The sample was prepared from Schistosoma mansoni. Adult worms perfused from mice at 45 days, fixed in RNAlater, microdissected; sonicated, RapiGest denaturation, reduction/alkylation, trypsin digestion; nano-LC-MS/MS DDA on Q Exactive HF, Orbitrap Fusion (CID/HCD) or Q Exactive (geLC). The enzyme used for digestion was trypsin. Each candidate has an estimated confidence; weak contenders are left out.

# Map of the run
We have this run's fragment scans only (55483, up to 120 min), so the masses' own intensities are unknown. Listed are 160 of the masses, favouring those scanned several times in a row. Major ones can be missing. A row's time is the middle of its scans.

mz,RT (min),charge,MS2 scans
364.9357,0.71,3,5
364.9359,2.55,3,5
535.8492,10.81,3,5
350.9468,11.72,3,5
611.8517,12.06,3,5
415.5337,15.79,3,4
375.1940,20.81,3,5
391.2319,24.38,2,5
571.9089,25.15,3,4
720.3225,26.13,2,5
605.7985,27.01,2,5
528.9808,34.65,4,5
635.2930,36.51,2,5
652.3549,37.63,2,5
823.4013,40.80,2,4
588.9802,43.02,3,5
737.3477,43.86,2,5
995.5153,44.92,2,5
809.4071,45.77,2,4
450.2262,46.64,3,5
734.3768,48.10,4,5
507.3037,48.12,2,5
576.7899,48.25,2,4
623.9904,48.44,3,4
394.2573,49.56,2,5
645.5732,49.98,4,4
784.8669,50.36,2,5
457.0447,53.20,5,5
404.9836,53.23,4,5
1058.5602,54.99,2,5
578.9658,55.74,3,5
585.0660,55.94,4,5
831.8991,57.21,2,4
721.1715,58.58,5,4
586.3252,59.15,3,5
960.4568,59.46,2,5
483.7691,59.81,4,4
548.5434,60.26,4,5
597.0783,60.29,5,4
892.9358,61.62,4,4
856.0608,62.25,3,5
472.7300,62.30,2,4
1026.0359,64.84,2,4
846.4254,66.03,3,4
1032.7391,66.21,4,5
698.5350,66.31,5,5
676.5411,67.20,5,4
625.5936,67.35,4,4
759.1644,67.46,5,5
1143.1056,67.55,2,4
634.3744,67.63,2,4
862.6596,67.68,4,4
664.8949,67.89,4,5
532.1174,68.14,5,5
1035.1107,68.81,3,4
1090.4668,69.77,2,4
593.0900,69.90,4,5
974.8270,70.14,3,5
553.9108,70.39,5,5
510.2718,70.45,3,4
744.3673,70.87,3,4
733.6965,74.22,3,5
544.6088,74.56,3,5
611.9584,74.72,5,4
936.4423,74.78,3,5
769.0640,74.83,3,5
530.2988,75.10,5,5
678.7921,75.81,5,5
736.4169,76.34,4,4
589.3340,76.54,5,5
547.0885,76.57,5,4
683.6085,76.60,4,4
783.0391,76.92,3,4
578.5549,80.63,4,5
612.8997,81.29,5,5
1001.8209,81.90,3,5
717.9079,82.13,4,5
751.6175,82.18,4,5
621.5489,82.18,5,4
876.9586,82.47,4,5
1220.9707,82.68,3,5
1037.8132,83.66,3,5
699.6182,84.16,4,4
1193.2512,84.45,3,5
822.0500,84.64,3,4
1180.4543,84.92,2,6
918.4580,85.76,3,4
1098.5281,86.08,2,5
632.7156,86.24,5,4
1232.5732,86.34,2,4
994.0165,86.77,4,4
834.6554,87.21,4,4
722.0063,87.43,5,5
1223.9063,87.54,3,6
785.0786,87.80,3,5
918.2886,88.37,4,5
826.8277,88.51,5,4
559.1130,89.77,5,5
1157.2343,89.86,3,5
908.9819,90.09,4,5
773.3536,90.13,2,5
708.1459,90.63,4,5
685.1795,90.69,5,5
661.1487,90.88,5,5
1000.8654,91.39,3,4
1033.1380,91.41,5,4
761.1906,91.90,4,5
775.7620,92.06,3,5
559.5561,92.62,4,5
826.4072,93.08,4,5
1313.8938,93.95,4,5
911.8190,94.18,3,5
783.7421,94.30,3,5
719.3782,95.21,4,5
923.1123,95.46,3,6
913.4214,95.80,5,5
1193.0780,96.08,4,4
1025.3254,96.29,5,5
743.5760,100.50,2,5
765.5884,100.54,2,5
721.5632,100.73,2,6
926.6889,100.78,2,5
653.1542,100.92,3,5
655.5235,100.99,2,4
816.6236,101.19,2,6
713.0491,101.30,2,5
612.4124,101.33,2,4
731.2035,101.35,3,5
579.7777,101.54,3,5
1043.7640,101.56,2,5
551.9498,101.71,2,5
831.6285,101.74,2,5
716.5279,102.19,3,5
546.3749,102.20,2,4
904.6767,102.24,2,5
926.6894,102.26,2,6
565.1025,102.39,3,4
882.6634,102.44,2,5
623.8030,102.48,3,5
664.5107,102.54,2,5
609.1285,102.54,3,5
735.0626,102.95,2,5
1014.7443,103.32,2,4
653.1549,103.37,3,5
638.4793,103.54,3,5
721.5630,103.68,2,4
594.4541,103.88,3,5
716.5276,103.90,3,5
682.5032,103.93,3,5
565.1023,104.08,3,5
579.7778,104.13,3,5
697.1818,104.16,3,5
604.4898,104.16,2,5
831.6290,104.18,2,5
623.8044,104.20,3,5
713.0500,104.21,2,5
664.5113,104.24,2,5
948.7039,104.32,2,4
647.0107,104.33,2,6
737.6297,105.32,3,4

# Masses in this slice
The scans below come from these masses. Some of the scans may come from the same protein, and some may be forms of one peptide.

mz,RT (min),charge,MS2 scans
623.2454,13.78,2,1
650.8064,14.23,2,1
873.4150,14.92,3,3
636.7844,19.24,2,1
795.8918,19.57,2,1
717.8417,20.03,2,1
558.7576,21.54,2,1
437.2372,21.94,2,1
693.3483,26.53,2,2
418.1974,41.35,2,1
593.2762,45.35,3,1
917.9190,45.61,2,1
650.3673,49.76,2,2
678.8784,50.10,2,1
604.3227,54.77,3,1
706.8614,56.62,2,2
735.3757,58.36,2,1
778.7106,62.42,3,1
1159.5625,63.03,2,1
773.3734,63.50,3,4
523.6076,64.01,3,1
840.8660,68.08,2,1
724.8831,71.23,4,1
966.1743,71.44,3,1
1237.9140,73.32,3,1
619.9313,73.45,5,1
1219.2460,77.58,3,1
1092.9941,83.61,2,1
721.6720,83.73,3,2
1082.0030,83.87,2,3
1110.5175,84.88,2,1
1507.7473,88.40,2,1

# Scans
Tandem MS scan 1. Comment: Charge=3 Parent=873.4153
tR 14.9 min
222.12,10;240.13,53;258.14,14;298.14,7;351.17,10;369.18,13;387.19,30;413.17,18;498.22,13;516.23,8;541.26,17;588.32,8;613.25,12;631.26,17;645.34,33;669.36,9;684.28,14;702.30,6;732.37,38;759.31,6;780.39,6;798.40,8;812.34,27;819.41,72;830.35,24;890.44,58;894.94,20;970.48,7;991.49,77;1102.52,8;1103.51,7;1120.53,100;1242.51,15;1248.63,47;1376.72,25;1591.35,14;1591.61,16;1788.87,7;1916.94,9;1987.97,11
Peaks accounted for: no assignments
Sequence: no confident match

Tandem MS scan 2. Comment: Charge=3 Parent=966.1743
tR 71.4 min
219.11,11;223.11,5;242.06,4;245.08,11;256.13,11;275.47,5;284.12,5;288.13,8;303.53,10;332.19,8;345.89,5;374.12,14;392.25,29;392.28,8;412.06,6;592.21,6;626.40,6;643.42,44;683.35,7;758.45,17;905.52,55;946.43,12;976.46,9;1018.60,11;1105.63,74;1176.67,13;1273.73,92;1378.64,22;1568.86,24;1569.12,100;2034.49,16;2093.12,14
Peaks accounted for: 643.42 is y5, 758.45 is y6 +D, 905.52 is y7 +F, 1018.60 is y8 +L, 1105.63 is y9 +S, 1176.67 is y10 +A, 1273.73 is y11 +P, 219.11 is b2 +FA, 976.46 is b8, 626.40 is y5-NH3, 288.13 is b3-H2O, 1378.64 is b12-H2O, 256.13 is PAS internal
Sequence: FASYLEQHYGVTINPASLFDIQVKR - fairly high, 90%
From: Alpha-1,4 glucan phosphorylase (A0A3Q0KNL7)

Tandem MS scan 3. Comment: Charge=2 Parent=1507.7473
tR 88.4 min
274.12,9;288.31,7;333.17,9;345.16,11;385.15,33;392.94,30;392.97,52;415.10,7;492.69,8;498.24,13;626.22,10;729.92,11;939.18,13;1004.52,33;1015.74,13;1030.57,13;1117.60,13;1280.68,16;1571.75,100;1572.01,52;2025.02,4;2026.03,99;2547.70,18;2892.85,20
Peaks accounted for: 333.17 is y3 +GEK, 1004.52 is y9, 1117.60 is y10 +L, 1280.68 is y11 +Y, 2026.03 is y18, 385.15 is b3-H2O, 498.24 is b4-H2O, 345.16 is C[Carbamidomethyl]LA internal
Sequence: EIC[Carbamidomethyl]LASDSLPFTDTLAYLNLTTLEGEK - low, 60%
From: DUF727 domain-containing protein (G4VJX1), if the peptide is right

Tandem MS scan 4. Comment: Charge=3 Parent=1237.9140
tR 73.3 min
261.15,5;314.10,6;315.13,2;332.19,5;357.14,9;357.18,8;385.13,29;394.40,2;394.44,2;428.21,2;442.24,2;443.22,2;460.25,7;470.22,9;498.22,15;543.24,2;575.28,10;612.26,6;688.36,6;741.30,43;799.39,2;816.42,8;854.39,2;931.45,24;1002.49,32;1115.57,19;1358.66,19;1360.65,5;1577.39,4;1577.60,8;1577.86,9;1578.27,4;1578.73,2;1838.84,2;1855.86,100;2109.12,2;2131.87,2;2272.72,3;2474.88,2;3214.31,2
Peaks accounted for: no assignments
Sequence: none found

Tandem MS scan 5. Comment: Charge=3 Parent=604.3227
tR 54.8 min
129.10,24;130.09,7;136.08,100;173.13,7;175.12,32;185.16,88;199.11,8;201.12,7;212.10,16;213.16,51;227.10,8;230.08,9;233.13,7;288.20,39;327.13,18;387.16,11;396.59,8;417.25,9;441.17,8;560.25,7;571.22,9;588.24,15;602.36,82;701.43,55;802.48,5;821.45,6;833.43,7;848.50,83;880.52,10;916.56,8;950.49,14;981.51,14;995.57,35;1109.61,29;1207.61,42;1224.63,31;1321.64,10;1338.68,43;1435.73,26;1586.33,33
Peaks accounted for: 175.12 is y1 +R, 288.20 is y2 +L, 417.25 is y3 +E, 602.36 is y5 +GK, 701.43 is y6 +V, 848.50 is y7 +F, 995.57 is y8 +F, 1109.61 is y9 +N, 1224.63 is y10 +D, 1338.68 is y11 +N, 1435.73 is y12 +P, 213.16 is b2 +VL, 1207.61 is y10-NH3, 1321.64 is y11-NH3, 185.16 is a2, 212.10 is PN internal, 230.08 is ND internal, 327.13 is PND internal, 441.17 is PNDN internal, 588.24 is PNDNF internal, 136.08 is imm Y
Sequence: VLYPNDNFFVGKELR - high, 99%
From: Alpha-1,4 glucan phosphorylase (A0A3Q0KNL7)

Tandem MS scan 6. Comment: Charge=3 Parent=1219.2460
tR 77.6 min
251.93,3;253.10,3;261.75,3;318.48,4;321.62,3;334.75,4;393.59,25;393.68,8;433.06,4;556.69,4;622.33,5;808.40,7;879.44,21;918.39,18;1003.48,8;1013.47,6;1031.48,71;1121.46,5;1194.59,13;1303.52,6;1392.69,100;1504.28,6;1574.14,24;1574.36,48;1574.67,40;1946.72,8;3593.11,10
Peaks accounted for: 622.33 is y5, 808.40 is y6 +W, 879.44 is y7 +A, 1194.59 is y10 +SLD, 1392.69 is y12 +PT, 918.39 is b9, 1031.48 is b10 +I, 1013.47 is b10-H2O, 1003.48 is a10
Sequence: HSDTGISGYIPSNYVC[Carbamidomethyl]LNDGLPTSLDAWYNIGR - low, 60%
From: Tyrosine-protein kinase (tk6, C5J9R9), if the peptide is right

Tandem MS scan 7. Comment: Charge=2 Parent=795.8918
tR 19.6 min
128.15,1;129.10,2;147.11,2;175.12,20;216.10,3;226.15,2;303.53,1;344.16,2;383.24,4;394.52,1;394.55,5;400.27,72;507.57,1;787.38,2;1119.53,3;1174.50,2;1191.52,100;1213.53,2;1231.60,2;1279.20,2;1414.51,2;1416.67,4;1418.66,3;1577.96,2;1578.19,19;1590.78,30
Peaks accounted for: 175.12 is y1 +R, 400.27 is y3 +PK, 216.10 is b2 +SQ, 344.16 is b3 +Q, 1191.52 is b9, 1416.67 is b11 +PK, 383.24 is y3-NH3, 1174.50 is b9-NH3, 787.38 is parent-NH3(2+), 1590.78 is parent, 226.15 is PK internal
Sequence: SQQFYHREDPKR - fairly high, 90%
From: Alpha-1,4 glucan phosphorylase (A0A3Q0KNL7)

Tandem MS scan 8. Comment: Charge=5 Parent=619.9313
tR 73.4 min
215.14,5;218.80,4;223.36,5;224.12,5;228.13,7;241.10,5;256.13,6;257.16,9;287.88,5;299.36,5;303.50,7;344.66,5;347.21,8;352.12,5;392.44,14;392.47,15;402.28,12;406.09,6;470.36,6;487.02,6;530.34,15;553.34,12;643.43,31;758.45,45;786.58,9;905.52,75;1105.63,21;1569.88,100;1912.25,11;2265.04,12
Relative to scan 2, this peptide measures about 199.12 Da heavier. The peaks in common include scan 2's y5, y6, y7 and y9.
Peaks accounted for: 402.28 is y3 +VKR, 530.34 is y4 +Q, 643.43 is y5 +I, 758.45 is y6 +D, 905.52 is y7 +F, 1105.63 is y9 +SL, 347.21 is b3 +AKF, 257.16 is y4-NH3(2+), 215.14 is TI internal, 228.13 is IN internal, 256.13 is PAS internal
Sequence: AKFASYLEQHYGVTINPASLFDIQVKR - fairly high, 90%
From: Alpha-1,4 glucan phosphorylase (A0A3Q0KNL7)

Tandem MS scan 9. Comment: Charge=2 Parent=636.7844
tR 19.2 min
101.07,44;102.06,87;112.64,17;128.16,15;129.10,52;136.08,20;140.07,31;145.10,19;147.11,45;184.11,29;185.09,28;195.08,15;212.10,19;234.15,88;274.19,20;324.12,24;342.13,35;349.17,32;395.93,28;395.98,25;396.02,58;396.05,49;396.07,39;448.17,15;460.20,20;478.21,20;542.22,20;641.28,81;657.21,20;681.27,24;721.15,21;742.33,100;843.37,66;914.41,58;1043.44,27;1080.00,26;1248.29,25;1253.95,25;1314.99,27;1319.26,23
Peaks accounted for: 147.11 is y1 +K, 234.15 is y2 +S, 349.17 is y3 +D, 478.21 is y4 +E, 641.28 is y5 +Y, 742.33 is y6 +T, 843.37 is y7 +T, 914.41 is y8 +A, 1043.44 is y9 +E, 129.10 is y1-H2O, 460.20 is y4-H2O, 212.10 is b2-H2O, 342.13 is b3-NH3, 101.07 is a1, 102.06 is imm E, 136.08 is imm Y
Sequence: QTEATTYEDSK - high, 99%
From: DUF727 domain-containing protein (G4VJX1)

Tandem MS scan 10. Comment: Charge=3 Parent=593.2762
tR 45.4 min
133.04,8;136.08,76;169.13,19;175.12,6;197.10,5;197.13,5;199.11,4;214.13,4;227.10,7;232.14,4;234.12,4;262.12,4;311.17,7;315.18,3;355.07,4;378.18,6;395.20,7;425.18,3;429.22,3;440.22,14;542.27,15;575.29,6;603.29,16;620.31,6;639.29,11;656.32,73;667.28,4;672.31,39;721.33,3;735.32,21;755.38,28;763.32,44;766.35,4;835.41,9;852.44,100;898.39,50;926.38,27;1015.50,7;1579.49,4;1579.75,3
Peaks accounted for: 175.12 is y1 +R, 232.14 is y2 +G, 395.20 is y3 +Y, 542.27 is y4 +F, 656.32 is y5 +N, 755.38 is y6 +V, 852.44 is y7 +P, 1015.50 is y8 +Y, 214.13 is b2 +GR, 440.22 is b4 +PE, 603.29 is b5 +Y, 763.32 is b6 +C[Carbamidomethyl], 926.38 is b7 +Y, 378.18 is y3-NH3, 639.29 is y5-NH3, 835.41 is y7-NH3, 197.10 is b2-NH3, 575.29 is a5, 735.32 is a6, 898.39 is a7, 169.13 is PV-CO internal, 197.13 is PV internal, 199.11 is PE-CO internal, 227.10 is PE internal, 234.12 is NF-CO internal, 262.12 is NF internal, 311.17 is PVN internal, 425.18 is NFY internal, 133.04 is imm C(cam), 136.08 is imm Y
Sequence: GRPEYC[Carbamidomethyl]YPVNFYGR - high, 99%
From: Alpha-1,4 glucan phosphorylase (A0A3Q0KNL7)

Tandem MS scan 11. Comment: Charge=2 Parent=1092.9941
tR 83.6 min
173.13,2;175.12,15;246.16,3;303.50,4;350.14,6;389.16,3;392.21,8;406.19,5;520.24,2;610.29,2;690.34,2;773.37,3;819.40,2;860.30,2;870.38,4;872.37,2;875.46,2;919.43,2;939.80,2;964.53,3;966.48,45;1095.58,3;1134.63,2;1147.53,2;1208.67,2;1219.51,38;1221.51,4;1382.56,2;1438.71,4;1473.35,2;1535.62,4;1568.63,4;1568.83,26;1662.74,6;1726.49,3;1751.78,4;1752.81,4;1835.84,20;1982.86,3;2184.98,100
Peaks accounted for: 175.12 is y1 +R, 246.16 is y2 +A, 406.19 is y3 +C[Carbamidomethyl], 690.34 is y6 +NAV, 966.48 is y8 +YI, 1835.84 is y16, 350.14 is b3 +SFD, 520.24 is b5 +LG, 1219.51 is b11, 1382.56 is b12 +Y, 389.16 is y3-NH3, 1535.62 is y13-NH3, 1662.74 is b15-H2O, 2184.98 is parent
Sequence: SFDLGIFNMGDYINAVC[Carbamidomethyl]AR with a sodium ion in place of a proton (+21.982 Da); the site is not settled - low, 40%
From: Alpha-1,4 glucan phosphorylase (A0A3Q0KNL7), if the peptide is right

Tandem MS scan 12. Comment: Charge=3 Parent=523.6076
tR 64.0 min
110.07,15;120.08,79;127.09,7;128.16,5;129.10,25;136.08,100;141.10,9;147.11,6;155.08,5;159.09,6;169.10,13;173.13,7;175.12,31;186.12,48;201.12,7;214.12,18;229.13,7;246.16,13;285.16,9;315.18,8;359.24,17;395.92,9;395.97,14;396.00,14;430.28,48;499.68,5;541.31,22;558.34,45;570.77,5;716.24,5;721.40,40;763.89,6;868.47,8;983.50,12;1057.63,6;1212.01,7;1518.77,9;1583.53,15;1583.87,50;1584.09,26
Peaks accounted for: 175.12 is y1 +R, 246.16 is y2 +A, 359.24 is y3 +L, 430.28 is y4 +A, 558.34 is y5 +Q, 721.40 is y6 +Y, 868.47 is y7 +F, 983.50 is y8 +D, 214.12 is b2 +NV, 285.16 is b3 +A, 229.13 is y2-NH3, 541.31 is y5-NH3, 186.12 is a2, 173.13 is SL-CO internal, 201.12 is SL internal, 120.08 is imm F, 136.08 is imm Y
Sequence: NVATSLDFYQALAR - high, 99%
From: Alpha-1,4 glucan phosphorylase (A0A3Q0KNL7)

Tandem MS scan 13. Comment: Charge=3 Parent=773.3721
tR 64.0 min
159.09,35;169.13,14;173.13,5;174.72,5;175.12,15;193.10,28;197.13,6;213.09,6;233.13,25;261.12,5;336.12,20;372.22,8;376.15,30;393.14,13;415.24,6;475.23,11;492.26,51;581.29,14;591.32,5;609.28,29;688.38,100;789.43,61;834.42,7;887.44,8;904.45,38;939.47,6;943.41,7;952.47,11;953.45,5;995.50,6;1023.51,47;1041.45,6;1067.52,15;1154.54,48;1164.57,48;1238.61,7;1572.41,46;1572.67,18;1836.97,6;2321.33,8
Peaks accounted for: 175.12 is y1 +R, 492.26 is y4 +PGY, 591.32 is y5 +V, 688.38 is y6 +P, 789.43 is y7 +T, 904.45 is y8 +D, 1067.52 is y9 +Y, 1164.57 is y10 +P, 609.28 is b5, 952.47 is b8 +PVF, 1023.51 is b9 +A, 1154.54 is b10 +M, 475.23 is y4-NH3, 953.45 is b17-H2O(2+), 581.29 is a5, 169.13 is PV-CO internal, 197.13 is PV internal, 233.13 is PY-CO internal, 261.12 is PY internal, 376.15 is PYD internal, 415.24 is PVFA internal, 159.09 is imm W
Sequence: WVDAHPVFAMPYDTPVPGYR - high, 99%
From: Alpha-1,4 glucan phosphorylase (A0A3Q0KNL7)

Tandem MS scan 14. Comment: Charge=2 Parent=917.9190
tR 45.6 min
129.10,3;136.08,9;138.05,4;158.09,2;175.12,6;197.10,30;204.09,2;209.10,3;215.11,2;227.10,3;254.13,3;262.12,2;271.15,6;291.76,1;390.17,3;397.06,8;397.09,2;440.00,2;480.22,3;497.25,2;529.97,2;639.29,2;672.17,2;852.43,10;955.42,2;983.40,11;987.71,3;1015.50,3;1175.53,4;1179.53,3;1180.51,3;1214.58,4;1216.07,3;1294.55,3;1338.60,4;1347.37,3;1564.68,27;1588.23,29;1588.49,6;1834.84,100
Against scan 10, this peptide measures about 57.02 Da heavier. The peaks in common include that scan's y1, y7 and y8. Moved by the same mass: scan 10's b2 to 271.15, b4 to 497.25, b7 to 983.40.
Peaks accounted for: 175.12 is y1 +R, 852.43 is y7, 1015.50 is y8 +Y, 1175.53 is y9 +C[Carbamidomethyl], 1338.60 is y10 +Y, 1564.68 is y12 +PE, 271.15 is b2 +[Carbamidomethyl]-GR, 497.25 is b4 +PE, 983.40 is b7 +YC[Carbamidomethyl]Y, 1179.53 is b9 +PV, 158.09 is y1-NH3, 215.11 is y2-NH3, 639.29 is y5-NH3, 254.13 is b2-NH3, 480.22 is b4-NH3, 1834.84 is parent, 390.17 is PEY internal, 136.08 is imm Y
Sequence: [Carbamidomethyl]-GRPEYC[Carbamidomethyl]YPVNFYGR - medium, 70%
From: Alpha-1,4 glucan phosphorylase (A0A3Q0KNL7), if the peptide is right

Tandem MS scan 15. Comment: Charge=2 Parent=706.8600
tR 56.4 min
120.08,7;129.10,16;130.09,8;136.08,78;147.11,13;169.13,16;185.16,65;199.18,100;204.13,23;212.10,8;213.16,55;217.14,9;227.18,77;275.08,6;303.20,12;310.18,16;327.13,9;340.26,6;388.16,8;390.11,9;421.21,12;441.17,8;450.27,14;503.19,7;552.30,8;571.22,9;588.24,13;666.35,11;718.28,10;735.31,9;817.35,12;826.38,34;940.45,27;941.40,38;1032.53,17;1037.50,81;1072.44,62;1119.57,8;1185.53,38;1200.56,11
Compared with scan 5, the neutral mass is about 398.24 Da lighter. The peaks in common include scan 5's b2. Shifted by that mass: that scan's y11 to 940.45 (y8 here), y12 to 1037.50 (y9 here).
Peaks accounted for: 147.11 is y1 +K, 204.13 is y2 +G, 303.20 is y3 +V, 450.27 is y4 +F, 940.45 is y8, 1037.50 is y9 +P, 1200.56 is y10 +Y, 213.16 is b2 +VL, 129.10 is y1-H2O, 130.09 is y1-NH3, 185.16 is a2, 212.10 is PN internal, 327.13 is PND internal, 441.17 is PNDN internal, 588.24 is PNDNF internal, 735.31 is PNDNFF internal, 120.08 is imm F, 136.08 is imm Y
Sequence: VLYPNDNFFVGK - fairly high, 90%
From: Alpha-1,4 glucan phosphorylase (A0A3Q0KNL7)
Looks chimeric with: ILLMDC[Carbamidomethyl]NLEYK (2+, m/z 706.35): 227.18 is b2, 310.18 is y2, 340.26 is b3, 552.30 is y4, 666.35 is y5, 941.40 is y7, 1072.44 is y8, 1185.53 is y9

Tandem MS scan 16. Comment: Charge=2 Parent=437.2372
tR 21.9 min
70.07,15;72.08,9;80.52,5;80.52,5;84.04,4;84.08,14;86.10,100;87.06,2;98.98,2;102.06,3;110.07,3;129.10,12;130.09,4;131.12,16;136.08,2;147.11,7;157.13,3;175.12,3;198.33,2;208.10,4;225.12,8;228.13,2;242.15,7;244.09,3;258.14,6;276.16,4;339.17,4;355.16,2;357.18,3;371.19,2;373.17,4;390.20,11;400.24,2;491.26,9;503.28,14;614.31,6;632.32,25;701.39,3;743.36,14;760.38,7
Peaks accounted for: 147.11 is y1 +K, 276.16 is y2 +E, 390.20 is y3 +N, 503.28 is y4 +L, 632.32 is y5 +E, 760.38 is y6 +Q, 242.15 is b2 +LQ, 371.19 is b3 +E, 129.10 is y1-H2O, 130.09 is y1-NH3, 258.14 is y2-H2O, 373.17 is y3-NH3, 614.31 is y5-H2O, 743.36 is y6-NH3, 225.12 is b2-NH3, 228.13 is LN internal, 244.09 is NE internal, 339.17 is ELN-H2O internal, 357.18 is ELN internal, 84.04 is imm E-H2O, 84.08 is imm K-NH3, 86.10 is imm L/I, 87.06 is imm N, 102.06 is imm E
Sequence: LQELNEK - high, 99%
From: DUF727 domain-containing protein (G4VJX1)

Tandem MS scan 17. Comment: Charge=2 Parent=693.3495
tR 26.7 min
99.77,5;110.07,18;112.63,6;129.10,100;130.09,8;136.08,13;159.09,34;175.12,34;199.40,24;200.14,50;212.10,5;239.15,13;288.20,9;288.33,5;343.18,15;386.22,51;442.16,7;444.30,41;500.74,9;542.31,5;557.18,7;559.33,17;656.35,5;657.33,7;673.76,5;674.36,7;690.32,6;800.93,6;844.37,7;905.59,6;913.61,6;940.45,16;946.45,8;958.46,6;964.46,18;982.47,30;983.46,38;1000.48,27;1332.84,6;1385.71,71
Peaks accounted for: 175.12 is y1 +R, 288.20 is y2 +I, 444.30 is y3 +R, 559.33 is y4 +D, 674.36 is y5 +D, 1000.48 is y8 +PND, 500.74 is y8(2+), 200.14 is b2 +AK, 386.22 is b3 +W, 542.31 is y4-NH3, 656.35 is y5-H2O, 657.33 is y5-NH3, 982.47 is y8-H2O, 983.46 is y8-NH3, 212.10 is PN internal, 442.16 is PNDD internal, 557.18 is PNDDD internal, 159.09 is imm W
Sequence: AKWPNDDDRIR - high, 99%
From: Alpha-1,4 glucan phosphorylase (A0A3Q0KNL7)

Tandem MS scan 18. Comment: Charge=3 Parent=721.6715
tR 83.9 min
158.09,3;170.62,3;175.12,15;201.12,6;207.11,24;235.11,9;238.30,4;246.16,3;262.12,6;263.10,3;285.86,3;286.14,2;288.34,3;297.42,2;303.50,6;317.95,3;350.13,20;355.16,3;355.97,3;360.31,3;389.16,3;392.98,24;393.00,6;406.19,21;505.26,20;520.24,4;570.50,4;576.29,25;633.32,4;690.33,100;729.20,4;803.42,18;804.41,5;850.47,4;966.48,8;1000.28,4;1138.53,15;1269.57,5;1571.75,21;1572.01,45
Peaks accounted for: 175.12 is y1 +R, 246.16 is y2 +A, 406.19 is y3 +C[Carbamidomethyl], 505.26 is y4 +V, 576.29 is y5 +A, 690.33 is y6 +N, 803.42 is y7 +I, 966.48 is y8 +Y, 1138.53 is y10 +GD, 1269.57 is y11 +M, 235.11 is b2 +SF, 350.13 is b3 +D, 520.24 is b5 +LG, 633.32 is b6 +I, 158.09 is y1-NH3, 389.16 is y3-NH3, 207.11 is a2, 262.12 is FN internal, 263.10 is FD internal, 286.14 is DLG internal
Sequence: SFDLGIFNMGDYINAVC[Carbamidomethyl]AR - high, 99%
From: Alpha-1,4 glucan phosphorylase (A0A3Q0KNL7)

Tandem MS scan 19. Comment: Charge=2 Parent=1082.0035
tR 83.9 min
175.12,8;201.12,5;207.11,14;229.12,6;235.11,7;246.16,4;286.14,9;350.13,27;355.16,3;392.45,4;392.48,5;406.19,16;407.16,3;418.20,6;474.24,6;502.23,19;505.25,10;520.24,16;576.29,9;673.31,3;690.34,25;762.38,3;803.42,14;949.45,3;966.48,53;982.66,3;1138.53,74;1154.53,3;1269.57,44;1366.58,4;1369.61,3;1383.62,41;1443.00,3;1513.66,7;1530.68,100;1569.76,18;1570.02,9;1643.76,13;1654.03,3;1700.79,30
Same neutral mass as scan 18, in a different charge state and at about the same time. The peaks in common include that scan's y3, y4, y5, y6, y7, y8, y10 and y11.
Peaks accounted for: 175.12 is y1 +R, 246.16 is y2 +A, 406.19 is y3 +C[Carbamidomethyl], 505.25 is y4 +V, 576.29 is y5 +A, 690.34 is y6 +N, 803.42 is y7 +I, 966.48 is y8 +Y, 1138.53 is y10 +GD, 1269.57 is y11 +M, 1383.62 is y12 +N, 1530.68 is y13 +F, 1643.76 is y14 +I, 1700.79 is y15 +G, 235.11 is b2 +SF, 350.13 is b3 +D, 520.24 is b5 +LG, 673.31 is y6-NH3, 949.45 is y8-NH3, 1366.58 is y12-NH3, 1513.66 is y13-NH3, 502.23 is b5-H2O, 762.38 is b7-H2O, 207.11 is a2, 201.12 is DL-CO internal, 229.12 is DL internal, 286.14 is DLG internal
Sequence: SFDLGIFNMGDYINAVC[Carbamidomethyl]AR - high, 99%
From: Alpha-1,4 glucan phosphorylase (A0A3Q0KNL7)

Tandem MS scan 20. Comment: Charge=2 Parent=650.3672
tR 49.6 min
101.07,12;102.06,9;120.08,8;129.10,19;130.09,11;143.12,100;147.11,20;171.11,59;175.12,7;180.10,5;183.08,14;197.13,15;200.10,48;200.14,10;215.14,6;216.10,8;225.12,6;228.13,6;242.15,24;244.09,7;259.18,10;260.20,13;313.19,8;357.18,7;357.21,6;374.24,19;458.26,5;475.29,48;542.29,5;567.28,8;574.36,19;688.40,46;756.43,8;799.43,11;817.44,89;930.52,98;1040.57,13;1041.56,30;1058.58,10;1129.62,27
Peaks accounted for: 147.11 is y1 +K, 260.20 is y2 +L, 374.24 is y3 +N, 475.29 is y4 +T, 574.36 is y5 +V, 688.40 is y6 +N, 817.44 is y7 +E, 930.52 is y8 +L, 1058.58 is y9 +Q, 1129.62 is y10 +A, 171.11 is b2 +GI, 242.15 is b3 +A, 129.10 is y1-H2O, 130.09 is y1-NH3, 357.21 is y3-NH3, 458.26 is y4-NH3, 799.43 is y7-H2O, 1040.57 is y9-H2O, 1041.56 is y9-NH3, 143.12 is a2, 200.10 is AQ internal, 200.14 is NL-CO internal, 216.10 is TN internal, 228.13 is NL internal, 244.09 is EN internal, 313.19 is IAQ internal, 357.18 is LEN internal, 101.07 is imm Q, 102.06 is imm E
Sequence: GIAQLENVTNLK - high, 99%
From: Alpha-1,4 glucan phosphorylase (A0A3Q0KNL7)

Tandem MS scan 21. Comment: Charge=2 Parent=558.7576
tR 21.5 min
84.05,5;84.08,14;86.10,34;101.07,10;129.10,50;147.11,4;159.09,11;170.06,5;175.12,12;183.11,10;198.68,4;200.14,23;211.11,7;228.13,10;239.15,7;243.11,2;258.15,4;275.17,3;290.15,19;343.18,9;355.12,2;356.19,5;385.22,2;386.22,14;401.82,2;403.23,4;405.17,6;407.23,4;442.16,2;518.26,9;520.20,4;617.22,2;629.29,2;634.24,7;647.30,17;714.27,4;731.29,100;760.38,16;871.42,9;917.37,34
Compared with scan 17, this peptide measures about 269.18 Da lighter. Shared peaks include that scan's b2, b3 and y1. Moved by the same mass: that scan's y4 to 290.15 (y2 here), y5 to 405.17 (y3 here), y8 to 731.29 (y6 here).
Peaks accounted for: 175.12 is y1 +R, 290.15 is y2 +D, 405.17 is y3 +D, 520.20 is y4 +D, 634.24 is y5 +N, 731.29 is y6 +P, 917.37 is y7 +W, 200.14 is b2 +AK, 386.22 is b3 +W, 617.22 is y5-NH3, 714.27 is y6-NH3, 183.11 is b2-NH3, 442.16 is PNDD internal, 84.08 is imm K-NH3, 159.09 is imm W
Sequence: AKWPNDDDR - high, 99%
From: Alpha-1,4 glucan phosphorylase (A0A3Q0KNL7)
Looks chimeric with: LNQLEDQQK (2+, m/z 558.29): 147.11 is y1, 228.13 is b2, 275.17 is y2, 356.19 is b3, 403.23 is y3, 518.26 is y4, 647.30 is y5, 760.38 is y6

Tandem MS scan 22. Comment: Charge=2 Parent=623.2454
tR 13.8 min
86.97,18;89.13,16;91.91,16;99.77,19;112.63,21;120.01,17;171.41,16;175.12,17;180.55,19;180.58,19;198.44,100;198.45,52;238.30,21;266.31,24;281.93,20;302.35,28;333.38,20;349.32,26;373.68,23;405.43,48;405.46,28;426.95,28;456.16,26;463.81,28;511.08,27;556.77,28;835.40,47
Peaks accounted for: no assignments
Sequence: no reliable match

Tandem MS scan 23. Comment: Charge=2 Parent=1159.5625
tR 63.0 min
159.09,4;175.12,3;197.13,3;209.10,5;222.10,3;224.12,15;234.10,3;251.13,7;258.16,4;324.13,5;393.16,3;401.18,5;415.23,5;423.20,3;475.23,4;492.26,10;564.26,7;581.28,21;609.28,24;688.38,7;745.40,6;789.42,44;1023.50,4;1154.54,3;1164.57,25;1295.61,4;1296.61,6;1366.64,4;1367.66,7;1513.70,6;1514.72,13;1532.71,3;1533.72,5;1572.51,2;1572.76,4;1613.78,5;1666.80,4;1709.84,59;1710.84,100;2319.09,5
Same neutral mass as scan 13, in a different charge state. The peaks in common include that scan's b5, b9, b10, y1, y4, y6, y7 and y10.
Peaks accounted for: 175.12 is y1 +R, 492.26 is y4 +PGY, 688.38 is y6 +PV, 789.42 is y7 +T, 1164.57 is y10 +PYD, 1295.61 is y11 +M, 1366.64 is y12 +A, 1513.70 is y13 +F, 1709.84 is y15 +PV, 401.18 is b3 +WVD, 609.28 is b5 +AH, 1023.50 is b9, 1154.54 is b10 +M, 475.23 is y4-NH3, 258.16 is a2, 581.28 is a5, 197.13 is PV internal, 209.10 is AH internal, 324.13 is DAH internal, 415.23 is PVFA internal, 423.20 is VDAH internal, 159.09 is imm W, 1296.61 is y11+i, 1710.84 is y15+i
Sequence: WVDAHPVFAMPYDTPVPGYR - high, 99%
From: Alpha-1,4 glucan phosphorylase (A0A3Q0KNL7)

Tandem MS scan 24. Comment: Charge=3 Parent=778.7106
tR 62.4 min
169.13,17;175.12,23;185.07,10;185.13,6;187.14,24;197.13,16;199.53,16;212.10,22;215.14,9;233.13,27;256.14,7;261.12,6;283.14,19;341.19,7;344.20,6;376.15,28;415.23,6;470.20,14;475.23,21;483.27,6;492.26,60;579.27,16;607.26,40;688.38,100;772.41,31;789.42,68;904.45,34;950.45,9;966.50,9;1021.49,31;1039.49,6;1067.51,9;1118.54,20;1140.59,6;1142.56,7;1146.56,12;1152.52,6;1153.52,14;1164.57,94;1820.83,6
Peaks accounted for: 175.12 is y1 +R, 492.26 is y4 +PGY, 688.38 is y6 +PV, 789.42 is y7 +T, 904.45 is y8 +D, 1067.51 is y9 +Y, 1164.57 is y10 +P, 475.23 is y4-NH3, 772.41 is y7-NH3, 1146.56 is y10-H2O, 1152.52 is b10-H2O, 169.13 is PV-CO internal, 197.13 is PV internal, 233.13 is PY-CO internal, 261.12 is PY internal, 344.20 is PVF internal, 376.15 is PYD internal, 415.23 is PVFA internal
Sequence: WVDAHPVFAM[Oxidation]PYDTPVPGYR - low, 45%; or W[Oxidation]VDAHPVFAMPYDTPVPGYR - low, 40%
From: Alpha-1,4 glucan phosphorylase (A0A3Q0KNL7)

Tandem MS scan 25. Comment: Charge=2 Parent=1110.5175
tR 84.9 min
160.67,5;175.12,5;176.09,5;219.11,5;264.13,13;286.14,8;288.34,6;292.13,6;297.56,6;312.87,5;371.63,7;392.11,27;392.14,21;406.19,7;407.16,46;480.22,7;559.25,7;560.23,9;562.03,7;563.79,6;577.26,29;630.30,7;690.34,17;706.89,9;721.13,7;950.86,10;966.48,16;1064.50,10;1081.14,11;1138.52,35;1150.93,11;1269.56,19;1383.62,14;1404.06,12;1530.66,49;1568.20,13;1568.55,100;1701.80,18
Compared with scan 18, this peptide measures about 57.03 Da heavier. Recurring here: scan 18's y1, y3, y8, y10 and y11. Shifted by that mass: that scan's b2 to 292.13, b3 to 407.16, b5 to 577.26, b6 to 690.34.
Peaks accounted for: 175.12 is y1 +R, 406.19 is y3 +C[Carbamidomethyl]A, 966.48 is y8, 1138.52 is y10 +GD, 1269.56 is y11 +M, 1383.62 is y12 +N, 1530.66 is y13 +F, 292.13 is b2 +[Carbamidomethyl]-SF, 407.16 is b3 +D, 577.26 is b5 +LG, 690.34 is b6 +I, 559.25 is b5-H2O, 1064.50 is b9-H2O, 264.13 is a2, 286.14 is DLG internal
Sequence: [Carbamidomethyl]-SFDLGIFNMGDYINAVC[Carbamidomethyl]AR - low, 60%
From: Alpha-1,4 glucan phosphorylase (A0A3Q0KNL7), if the peptide is right

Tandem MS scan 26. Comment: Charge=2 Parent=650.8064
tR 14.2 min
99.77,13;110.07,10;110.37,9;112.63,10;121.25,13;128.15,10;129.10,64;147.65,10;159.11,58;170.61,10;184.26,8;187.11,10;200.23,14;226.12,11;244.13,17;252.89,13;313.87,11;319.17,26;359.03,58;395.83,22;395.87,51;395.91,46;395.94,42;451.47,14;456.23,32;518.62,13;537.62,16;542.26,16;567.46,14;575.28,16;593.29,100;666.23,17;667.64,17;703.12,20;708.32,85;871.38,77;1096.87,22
Peaks accounted for: 319.17 is y3 +GSR, 456.23 is y4 +H, 871.38 is y7 +YDH, 187.11 is b2 +SV, 593.29 is b5 +DKY, 708.32 is b6 +D, 575.28 is b5-H2O, 159.11 is a2, 244.13 is DK internal, 110.07 is imm H
Sequence: SVDKYDHHGSR - high, 99%
From: Putative RNA-binding protein (G4VIC8)

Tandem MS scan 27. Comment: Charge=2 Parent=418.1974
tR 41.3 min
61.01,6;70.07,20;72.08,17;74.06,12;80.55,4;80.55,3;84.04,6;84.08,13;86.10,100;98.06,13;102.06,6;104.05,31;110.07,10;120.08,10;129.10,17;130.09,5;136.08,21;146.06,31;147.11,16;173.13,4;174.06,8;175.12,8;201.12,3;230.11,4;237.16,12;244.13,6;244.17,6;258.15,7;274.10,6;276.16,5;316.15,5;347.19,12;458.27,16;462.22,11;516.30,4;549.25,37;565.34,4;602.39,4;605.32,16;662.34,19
Peaks accounted for: 147.11 is y1 +K, 276.16 is y2 +E, 347.19 is y3 +A, 462.22 is y4 +D, 549.25 is y5 +S, 662.34 is y6 +L, 174.06 is b1 +[Acetyl]-M, 129.10 is y1-H2O, 130.09 is y1-NH3, 258.15 is y2-H2O, 146.06 is a1, 173.13 is LS-CO internal, 201.12 is LS internal, 274.10 is SDA internal, 316.15 is LSD internal, 84.04 is imm E-H2O, 84.08 is imm K-NH3, 86.10 is imm L/I, 102.06 is imm E, 104.05 is imm M
Sequence: [Acetyl]-MLSDAEK - high, 99%
From: Alpha-1,4 glucan phosphorylase (A0A3Q0KNL7)

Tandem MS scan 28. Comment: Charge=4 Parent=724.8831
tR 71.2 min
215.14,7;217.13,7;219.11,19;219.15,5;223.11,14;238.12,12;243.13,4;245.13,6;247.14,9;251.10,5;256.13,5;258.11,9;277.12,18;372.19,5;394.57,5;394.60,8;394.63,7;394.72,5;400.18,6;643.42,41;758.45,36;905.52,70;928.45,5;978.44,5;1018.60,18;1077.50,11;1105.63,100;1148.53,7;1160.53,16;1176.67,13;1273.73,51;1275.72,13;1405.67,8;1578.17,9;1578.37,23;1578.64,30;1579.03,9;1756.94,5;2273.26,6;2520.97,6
Same neutral mass as scan 2, in a different charge state and at about the same time. Recurring here: that scan's b2, y5, y6, y7, y8, y9, y10 and y11.
Peaks accounted for: 643.42 is y5, 758.45 is y6 +D, 905.52 is y7 +F, 1018.60 is y8 +L, 1105.63 is y9 +S, 1176.67 is y10 +A, 1273.73 is y11 +P, 219.11 is b2 +FA, 215.14 is TI internal, 223.11 is SY-CO internal, 238.12 is PAS-H2O internal, 243.13 is LE internal, 251.10 is SY internal, 256.13 is PAS internal, 258.11 is EQ internal
Sequence: FASYLEQHYGVTINPASLFDIQVKR - fairly high, 90%
From: Alpha-1,4 glucan phosphorylase (A0A3Q0KNL7)

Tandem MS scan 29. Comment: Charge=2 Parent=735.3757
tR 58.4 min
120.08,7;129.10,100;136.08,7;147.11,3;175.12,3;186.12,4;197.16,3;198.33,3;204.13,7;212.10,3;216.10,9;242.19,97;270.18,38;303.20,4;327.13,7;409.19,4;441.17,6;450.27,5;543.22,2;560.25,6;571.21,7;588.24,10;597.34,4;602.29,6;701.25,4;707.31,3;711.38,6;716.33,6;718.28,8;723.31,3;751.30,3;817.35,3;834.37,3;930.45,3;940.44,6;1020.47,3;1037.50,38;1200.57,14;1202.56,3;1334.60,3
Relative to scan 15, the neutral mass is about 57.03 Da heavier. Shared peaks include scan 15's y1, y2, y3, y4, y8, y9 and y10.
Peaks accounted for: 147.11 is y1 +K, 204.13 is y2 +G, 303.20 is y3 +V, 450.27 is y4 +F, 597.34 is y5 +F, 711.38 is y6 +N, 940.44 is y8 +ND, 1037.50 is y9 +P, 1200.57 is y10 +Y, 270.18 is b2 +[Carbamidomethyl]-VL, 1020.47 is b8, 186.12 is y2-H2O, 129.10 is a1, 242.19 is a2, 212.10 is PN internal, 327.13 is PND internal, 409.19 is NFF internal, 441.17 is PNDN internal, 588.24 is PNDNF internal, 120.08 is imm F, 136.08 is imm Y
Sequence: [Carbamidomethyl]-VLYPNDNFFVGK - medium, 65%
From: Alpha-1,4 glucan phosphorylase (A0A3Q0KNL7), if the peptide is right

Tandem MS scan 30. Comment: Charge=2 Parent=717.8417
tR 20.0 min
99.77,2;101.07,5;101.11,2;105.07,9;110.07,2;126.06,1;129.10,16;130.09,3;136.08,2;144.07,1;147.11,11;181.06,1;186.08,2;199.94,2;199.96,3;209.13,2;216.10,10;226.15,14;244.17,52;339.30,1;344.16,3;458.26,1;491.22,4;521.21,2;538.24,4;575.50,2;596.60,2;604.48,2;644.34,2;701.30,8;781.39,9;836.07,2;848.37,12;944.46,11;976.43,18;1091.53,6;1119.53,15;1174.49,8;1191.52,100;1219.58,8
Relative to scan 7, this peptide measures about 156.10 Da lighter. The peaks in common include scan 7's b2, b3 and b9. Shifted by that mass: scan 7's y3 to 244.17 (y2 here).
Peaks accounted for: 147.11 is y1 +K, 244.17 is y2 +P, 644.34 is y5 +RED, 781.39 is y6 +H, 944.46 is y7 +Y, 1091.53 is y8 +F, 1219.58 is y9 +Q, 216.10 is b2 +SQ, 344.16 is b3 +Q, 491.22 is b4 +F, 1191.52 is b9, 129.10 is y1-H2O, 130.09 is y1-NH3, 226.15 is y2-H2O, 1174.49 is b9-NH3, 538.24 is HRED internal, 101.07 is imm Q, 101.11 is imm K, 110.07 is imm H, 136.08 is imm Y
Sequence: SQQFYHREDPK - high, 99%
From: Alpha-1,4 glucan phosphorylase (A0A3Q0KNL7)

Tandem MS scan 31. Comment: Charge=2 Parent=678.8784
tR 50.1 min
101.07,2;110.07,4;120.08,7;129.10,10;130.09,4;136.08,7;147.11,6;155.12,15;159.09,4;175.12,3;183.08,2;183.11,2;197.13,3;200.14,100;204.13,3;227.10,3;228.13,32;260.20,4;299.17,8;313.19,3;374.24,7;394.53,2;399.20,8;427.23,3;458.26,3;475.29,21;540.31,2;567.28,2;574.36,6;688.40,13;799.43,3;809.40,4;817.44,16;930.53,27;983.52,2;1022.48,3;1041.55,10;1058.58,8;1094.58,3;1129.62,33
Against scan 20, this peptide measures about 57.02 Da heavier. Shared peaks include that scan's y3, y4, y5, y6, y7, y8, y9 and y10. Shifted by that mass: that scan's b2 to 228.13, b3 to 299.17.
Peaks accounted for: 147.11 is y1 +K, 260.20 is y2 +L, 374.24 is y3 +N, 475.29 is y4 +T, 574.36 is y5 +V, 688.40 is y6 +N, 817.44 is y7 +E, 930.53 is y8 +L, 1058.58 is y9 +Q, 1129.62 is y10 +A, 228.13 is b2 +[Carbamidomethyl]-GI, 299.17 is b3 +A, 427.23 is b4 +Q, 540.31 is b5 +L, 983.52 is b9, 129.10 is y1-H2O, 130.09 is y1-NH3, 458.26 is y4-NH3, 799.43 is y7-H2O, 1041.55 is y9-NH3, 200.14 is a2, 313.19 is IAQ internal, 101.07 is imm Q
Sequence: [Carbamidomethyl]-GIAQLENVTNLK - medium, 65%
From: Alpha-1,4 glucan phosphorylase (A0A3Q0KNL7), if the peptide is right

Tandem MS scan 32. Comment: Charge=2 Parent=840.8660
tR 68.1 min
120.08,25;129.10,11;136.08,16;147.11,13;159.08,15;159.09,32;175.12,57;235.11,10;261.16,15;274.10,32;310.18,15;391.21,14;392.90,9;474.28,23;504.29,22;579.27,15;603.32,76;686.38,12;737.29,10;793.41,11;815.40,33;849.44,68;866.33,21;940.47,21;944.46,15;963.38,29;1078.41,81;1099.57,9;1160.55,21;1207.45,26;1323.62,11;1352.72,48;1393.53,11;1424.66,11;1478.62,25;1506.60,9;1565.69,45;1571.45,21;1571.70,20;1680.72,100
Peaks accounted for: 175.12 is y1 +R, 474.28 is y3 +WL, 603.32 is y4 +E, 815.40 is y6 +PD, 1565.69 is y12, 737.29 is b6, 866.33 is b7 +E, 963.38 is b8 +P, 1078.41 is b9 +D, 1207.45 is b10 +E, 1393.53 is b11 +W, 1506.60 is b12 +L, 1478.62 is a12, 1680.72 is parent, 159.09 is imm W
Sequence: DGWQVEEPDEWLR plus a sodium ion in place of a proton (+21.982 Da), site not determined - fairly high, 90%
From: Alpha-1,4 glucan phosphorylase (A0A3Q0KNL7)

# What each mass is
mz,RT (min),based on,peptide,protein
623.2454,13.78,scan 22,unknown,-
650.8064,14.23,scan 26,SVDKYDHHGSR,Putative RNA-binding protein (G4VIC8)
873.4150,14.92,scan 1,unknown,-
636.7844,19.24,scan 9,QTEATTYEDSK,DUF727 domain-containing protein (G4VJX1)
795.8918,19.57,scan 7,SQQFYHREDPKR,"Alpha-1,4 glucan phosphorylase (A0A3Q0KNL7)"
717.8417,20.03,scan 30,SQQFYHREDPK,"Alpha-1,4 glucan phosphorylase (A0A3Q0KNL7)"
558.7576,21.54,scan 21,AKWPNDDDR,"Alpha-1,4 glucan phosphorylase (A0A3Q0KNL7)"
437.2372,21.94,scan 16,LQELNEK,DUF727 domain-containing protein (G4VJX1)
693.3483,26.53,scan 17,AKWPNDDDRIR,"Alpha-1,4 glucan phosphorylase (A0A3Q0KNL7)"
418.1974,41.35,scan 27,[Acetyl]-MLSDAEK,"Alpha-1,4 glucan phosphorylase (A0A3Q0KNL7)"
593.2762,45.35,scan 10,GRPEYC[Carbamidomethyl]YPVNFYGR,"Alpha-1,4 glucan phosphorylase (A0A3Q0KNL7)"
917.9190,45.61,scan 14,[Carbamidomethyl]-GRPEYC[Carbamidomethyl]YPVNFYGR (uncertain),"Alpha-1,4 glucan phosphorylase (A0A3Q0KNL7), if the peptide is right"
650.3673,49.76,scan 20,GIAQLENVTNLK,"Alpha-1,4 glucan phosphorylase (A0A3Q0KNL7)"
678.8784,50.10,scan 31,[Carbamidomethyl]-GIAQLENVTNLK (uncertain),"Alpha-1,4 glucan phosphorylase (A0A3Q0KNL7), if the peptide is right"
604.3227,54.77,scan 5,VLYPNDNFFVGKELR,"Alpha-1,4 glucan phosphorylase (A0A3Q0KNL7)"
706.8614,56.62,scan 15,VLYPNDNFFVGK,"Alpha-1,4 glucan phosphorylase (A0A3Q0KNL7)"
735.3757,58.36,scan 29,[Carbamidomethyl]-VLYPNDNFFVGK (uncertain),"Alpha-1,4 glucan phosphorylase (A0A3Q0KNL7), if the peptide is right"
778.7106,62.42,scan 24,WVDAHPVFAM[Oxidation]PYDTPVPGYR (site uncertain),"Alpha-1,4 glucan phosphorylase (A0A3Q0KNL7)"
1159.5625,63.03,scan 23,WVDAHPVFAMPYDTPVPGYR,"Alpha-1,4 glucan phosphorylase (A0A3Q0KNL7)"
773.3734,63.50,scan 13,WVDAHPVFAMPYDTPVPGYR,"Alpha-1,4 glucan phosphorylase (A0A3Q0KNL7)"
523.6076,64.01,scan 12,NVATSLDFYQALAR,"Alpha-1,4 glucan phosphorylase (A0A3Q0KNL7)"
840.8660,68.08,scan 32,"DGWQVEEPDEWLR, carrying a sodium ion in place of a proton (+21.982 Da) at an undetermined site","Alpha-1,4 glucan phosphorylase (A0A3Q0KNL7)"
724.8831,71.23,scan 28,FASYLEQHYGVTINPASLFDIQVKR,"Alpha-1,4 glucan phosphorylase (A0A3Q0KNL7)"
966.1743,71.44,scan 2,FASYLEQHYGVTINPASLFDIQVKR,"Alpha-1,4 glucan phosphorylase (A0A3Q0KNL7)"
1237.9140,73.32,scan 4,unknown,-
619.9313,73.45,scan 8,AKFASYLEQHYGVTINPASLFDIQVKR,"Alpha-1,4 glucan phosphorylase (A0A3Q0KNL7)"
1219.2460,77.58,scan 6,HSDTGISGYIPSNYVC[Carbamidomethyl]LNDGLPTSLDAWYNIGR (uncertain),"tk6, if the peptide is right"
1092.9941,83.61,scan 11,SFDLGIFNMGDYINAVC[Carbamidomethyl]AR + a sodium ion in place of a proton (+21.982 Da) (site open) (only a guess),"Alpha-1,4 glucan phosphorylase (A0A3Q0KNL7), if the peptide is right"
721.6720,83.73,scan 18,SFDLGIFNMGDYINAVC[Carbamidomethyl]AR,"Alpha-1,4 glucan phosphorylase (A0A3Q0KNL7)"
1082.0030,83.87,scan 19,SFDLGIFNMGDYINAVC[Carbamidomethyl]AR,"Alpha-1,4 glucan phosphorylase (A0A3Q0KNL7)"
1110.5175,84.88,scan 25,[Carbamidomethyl]-SFDLGIFNMGDYINAVC[Carbamidomethyl]AR (uncertain),"Alpha-1,4 glucan phosphorylase (A0A3Q0KNL7), if the peptide is right"
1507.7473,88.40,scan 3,EIC[Carbamidomethyl]LASDSLPFTDTLAYLNLTTLEGEK (uncertain),"DUF727 domain-containing protein (G4VJX1), if the peptide is right"

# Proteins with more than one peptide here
- Scans 2, 5, 7, 8, 10, 12, 13, 15, 17, 18, 19, 20, 21, 23, 24, 27, 28, 30 and 32: 15 peptides of Alpha-1,4 glucan phosphorylase (A0A3Q0KNL7). These scans cover residues 1-7, 15-26, 42-55, 68-79, 170-182, 190-203, 214-233, 250-268, 277-291, 410-420 and 539-565 of its 841 residues. Scans 11, 14, 25, 29 and 31 may belong here too.
- Scans 9 and 16: 2 peptides of DUF727 domain-containing protein (G4VJX1). These scans cover residues 137-154 of its 154 residues. Scan 3 may belong here too.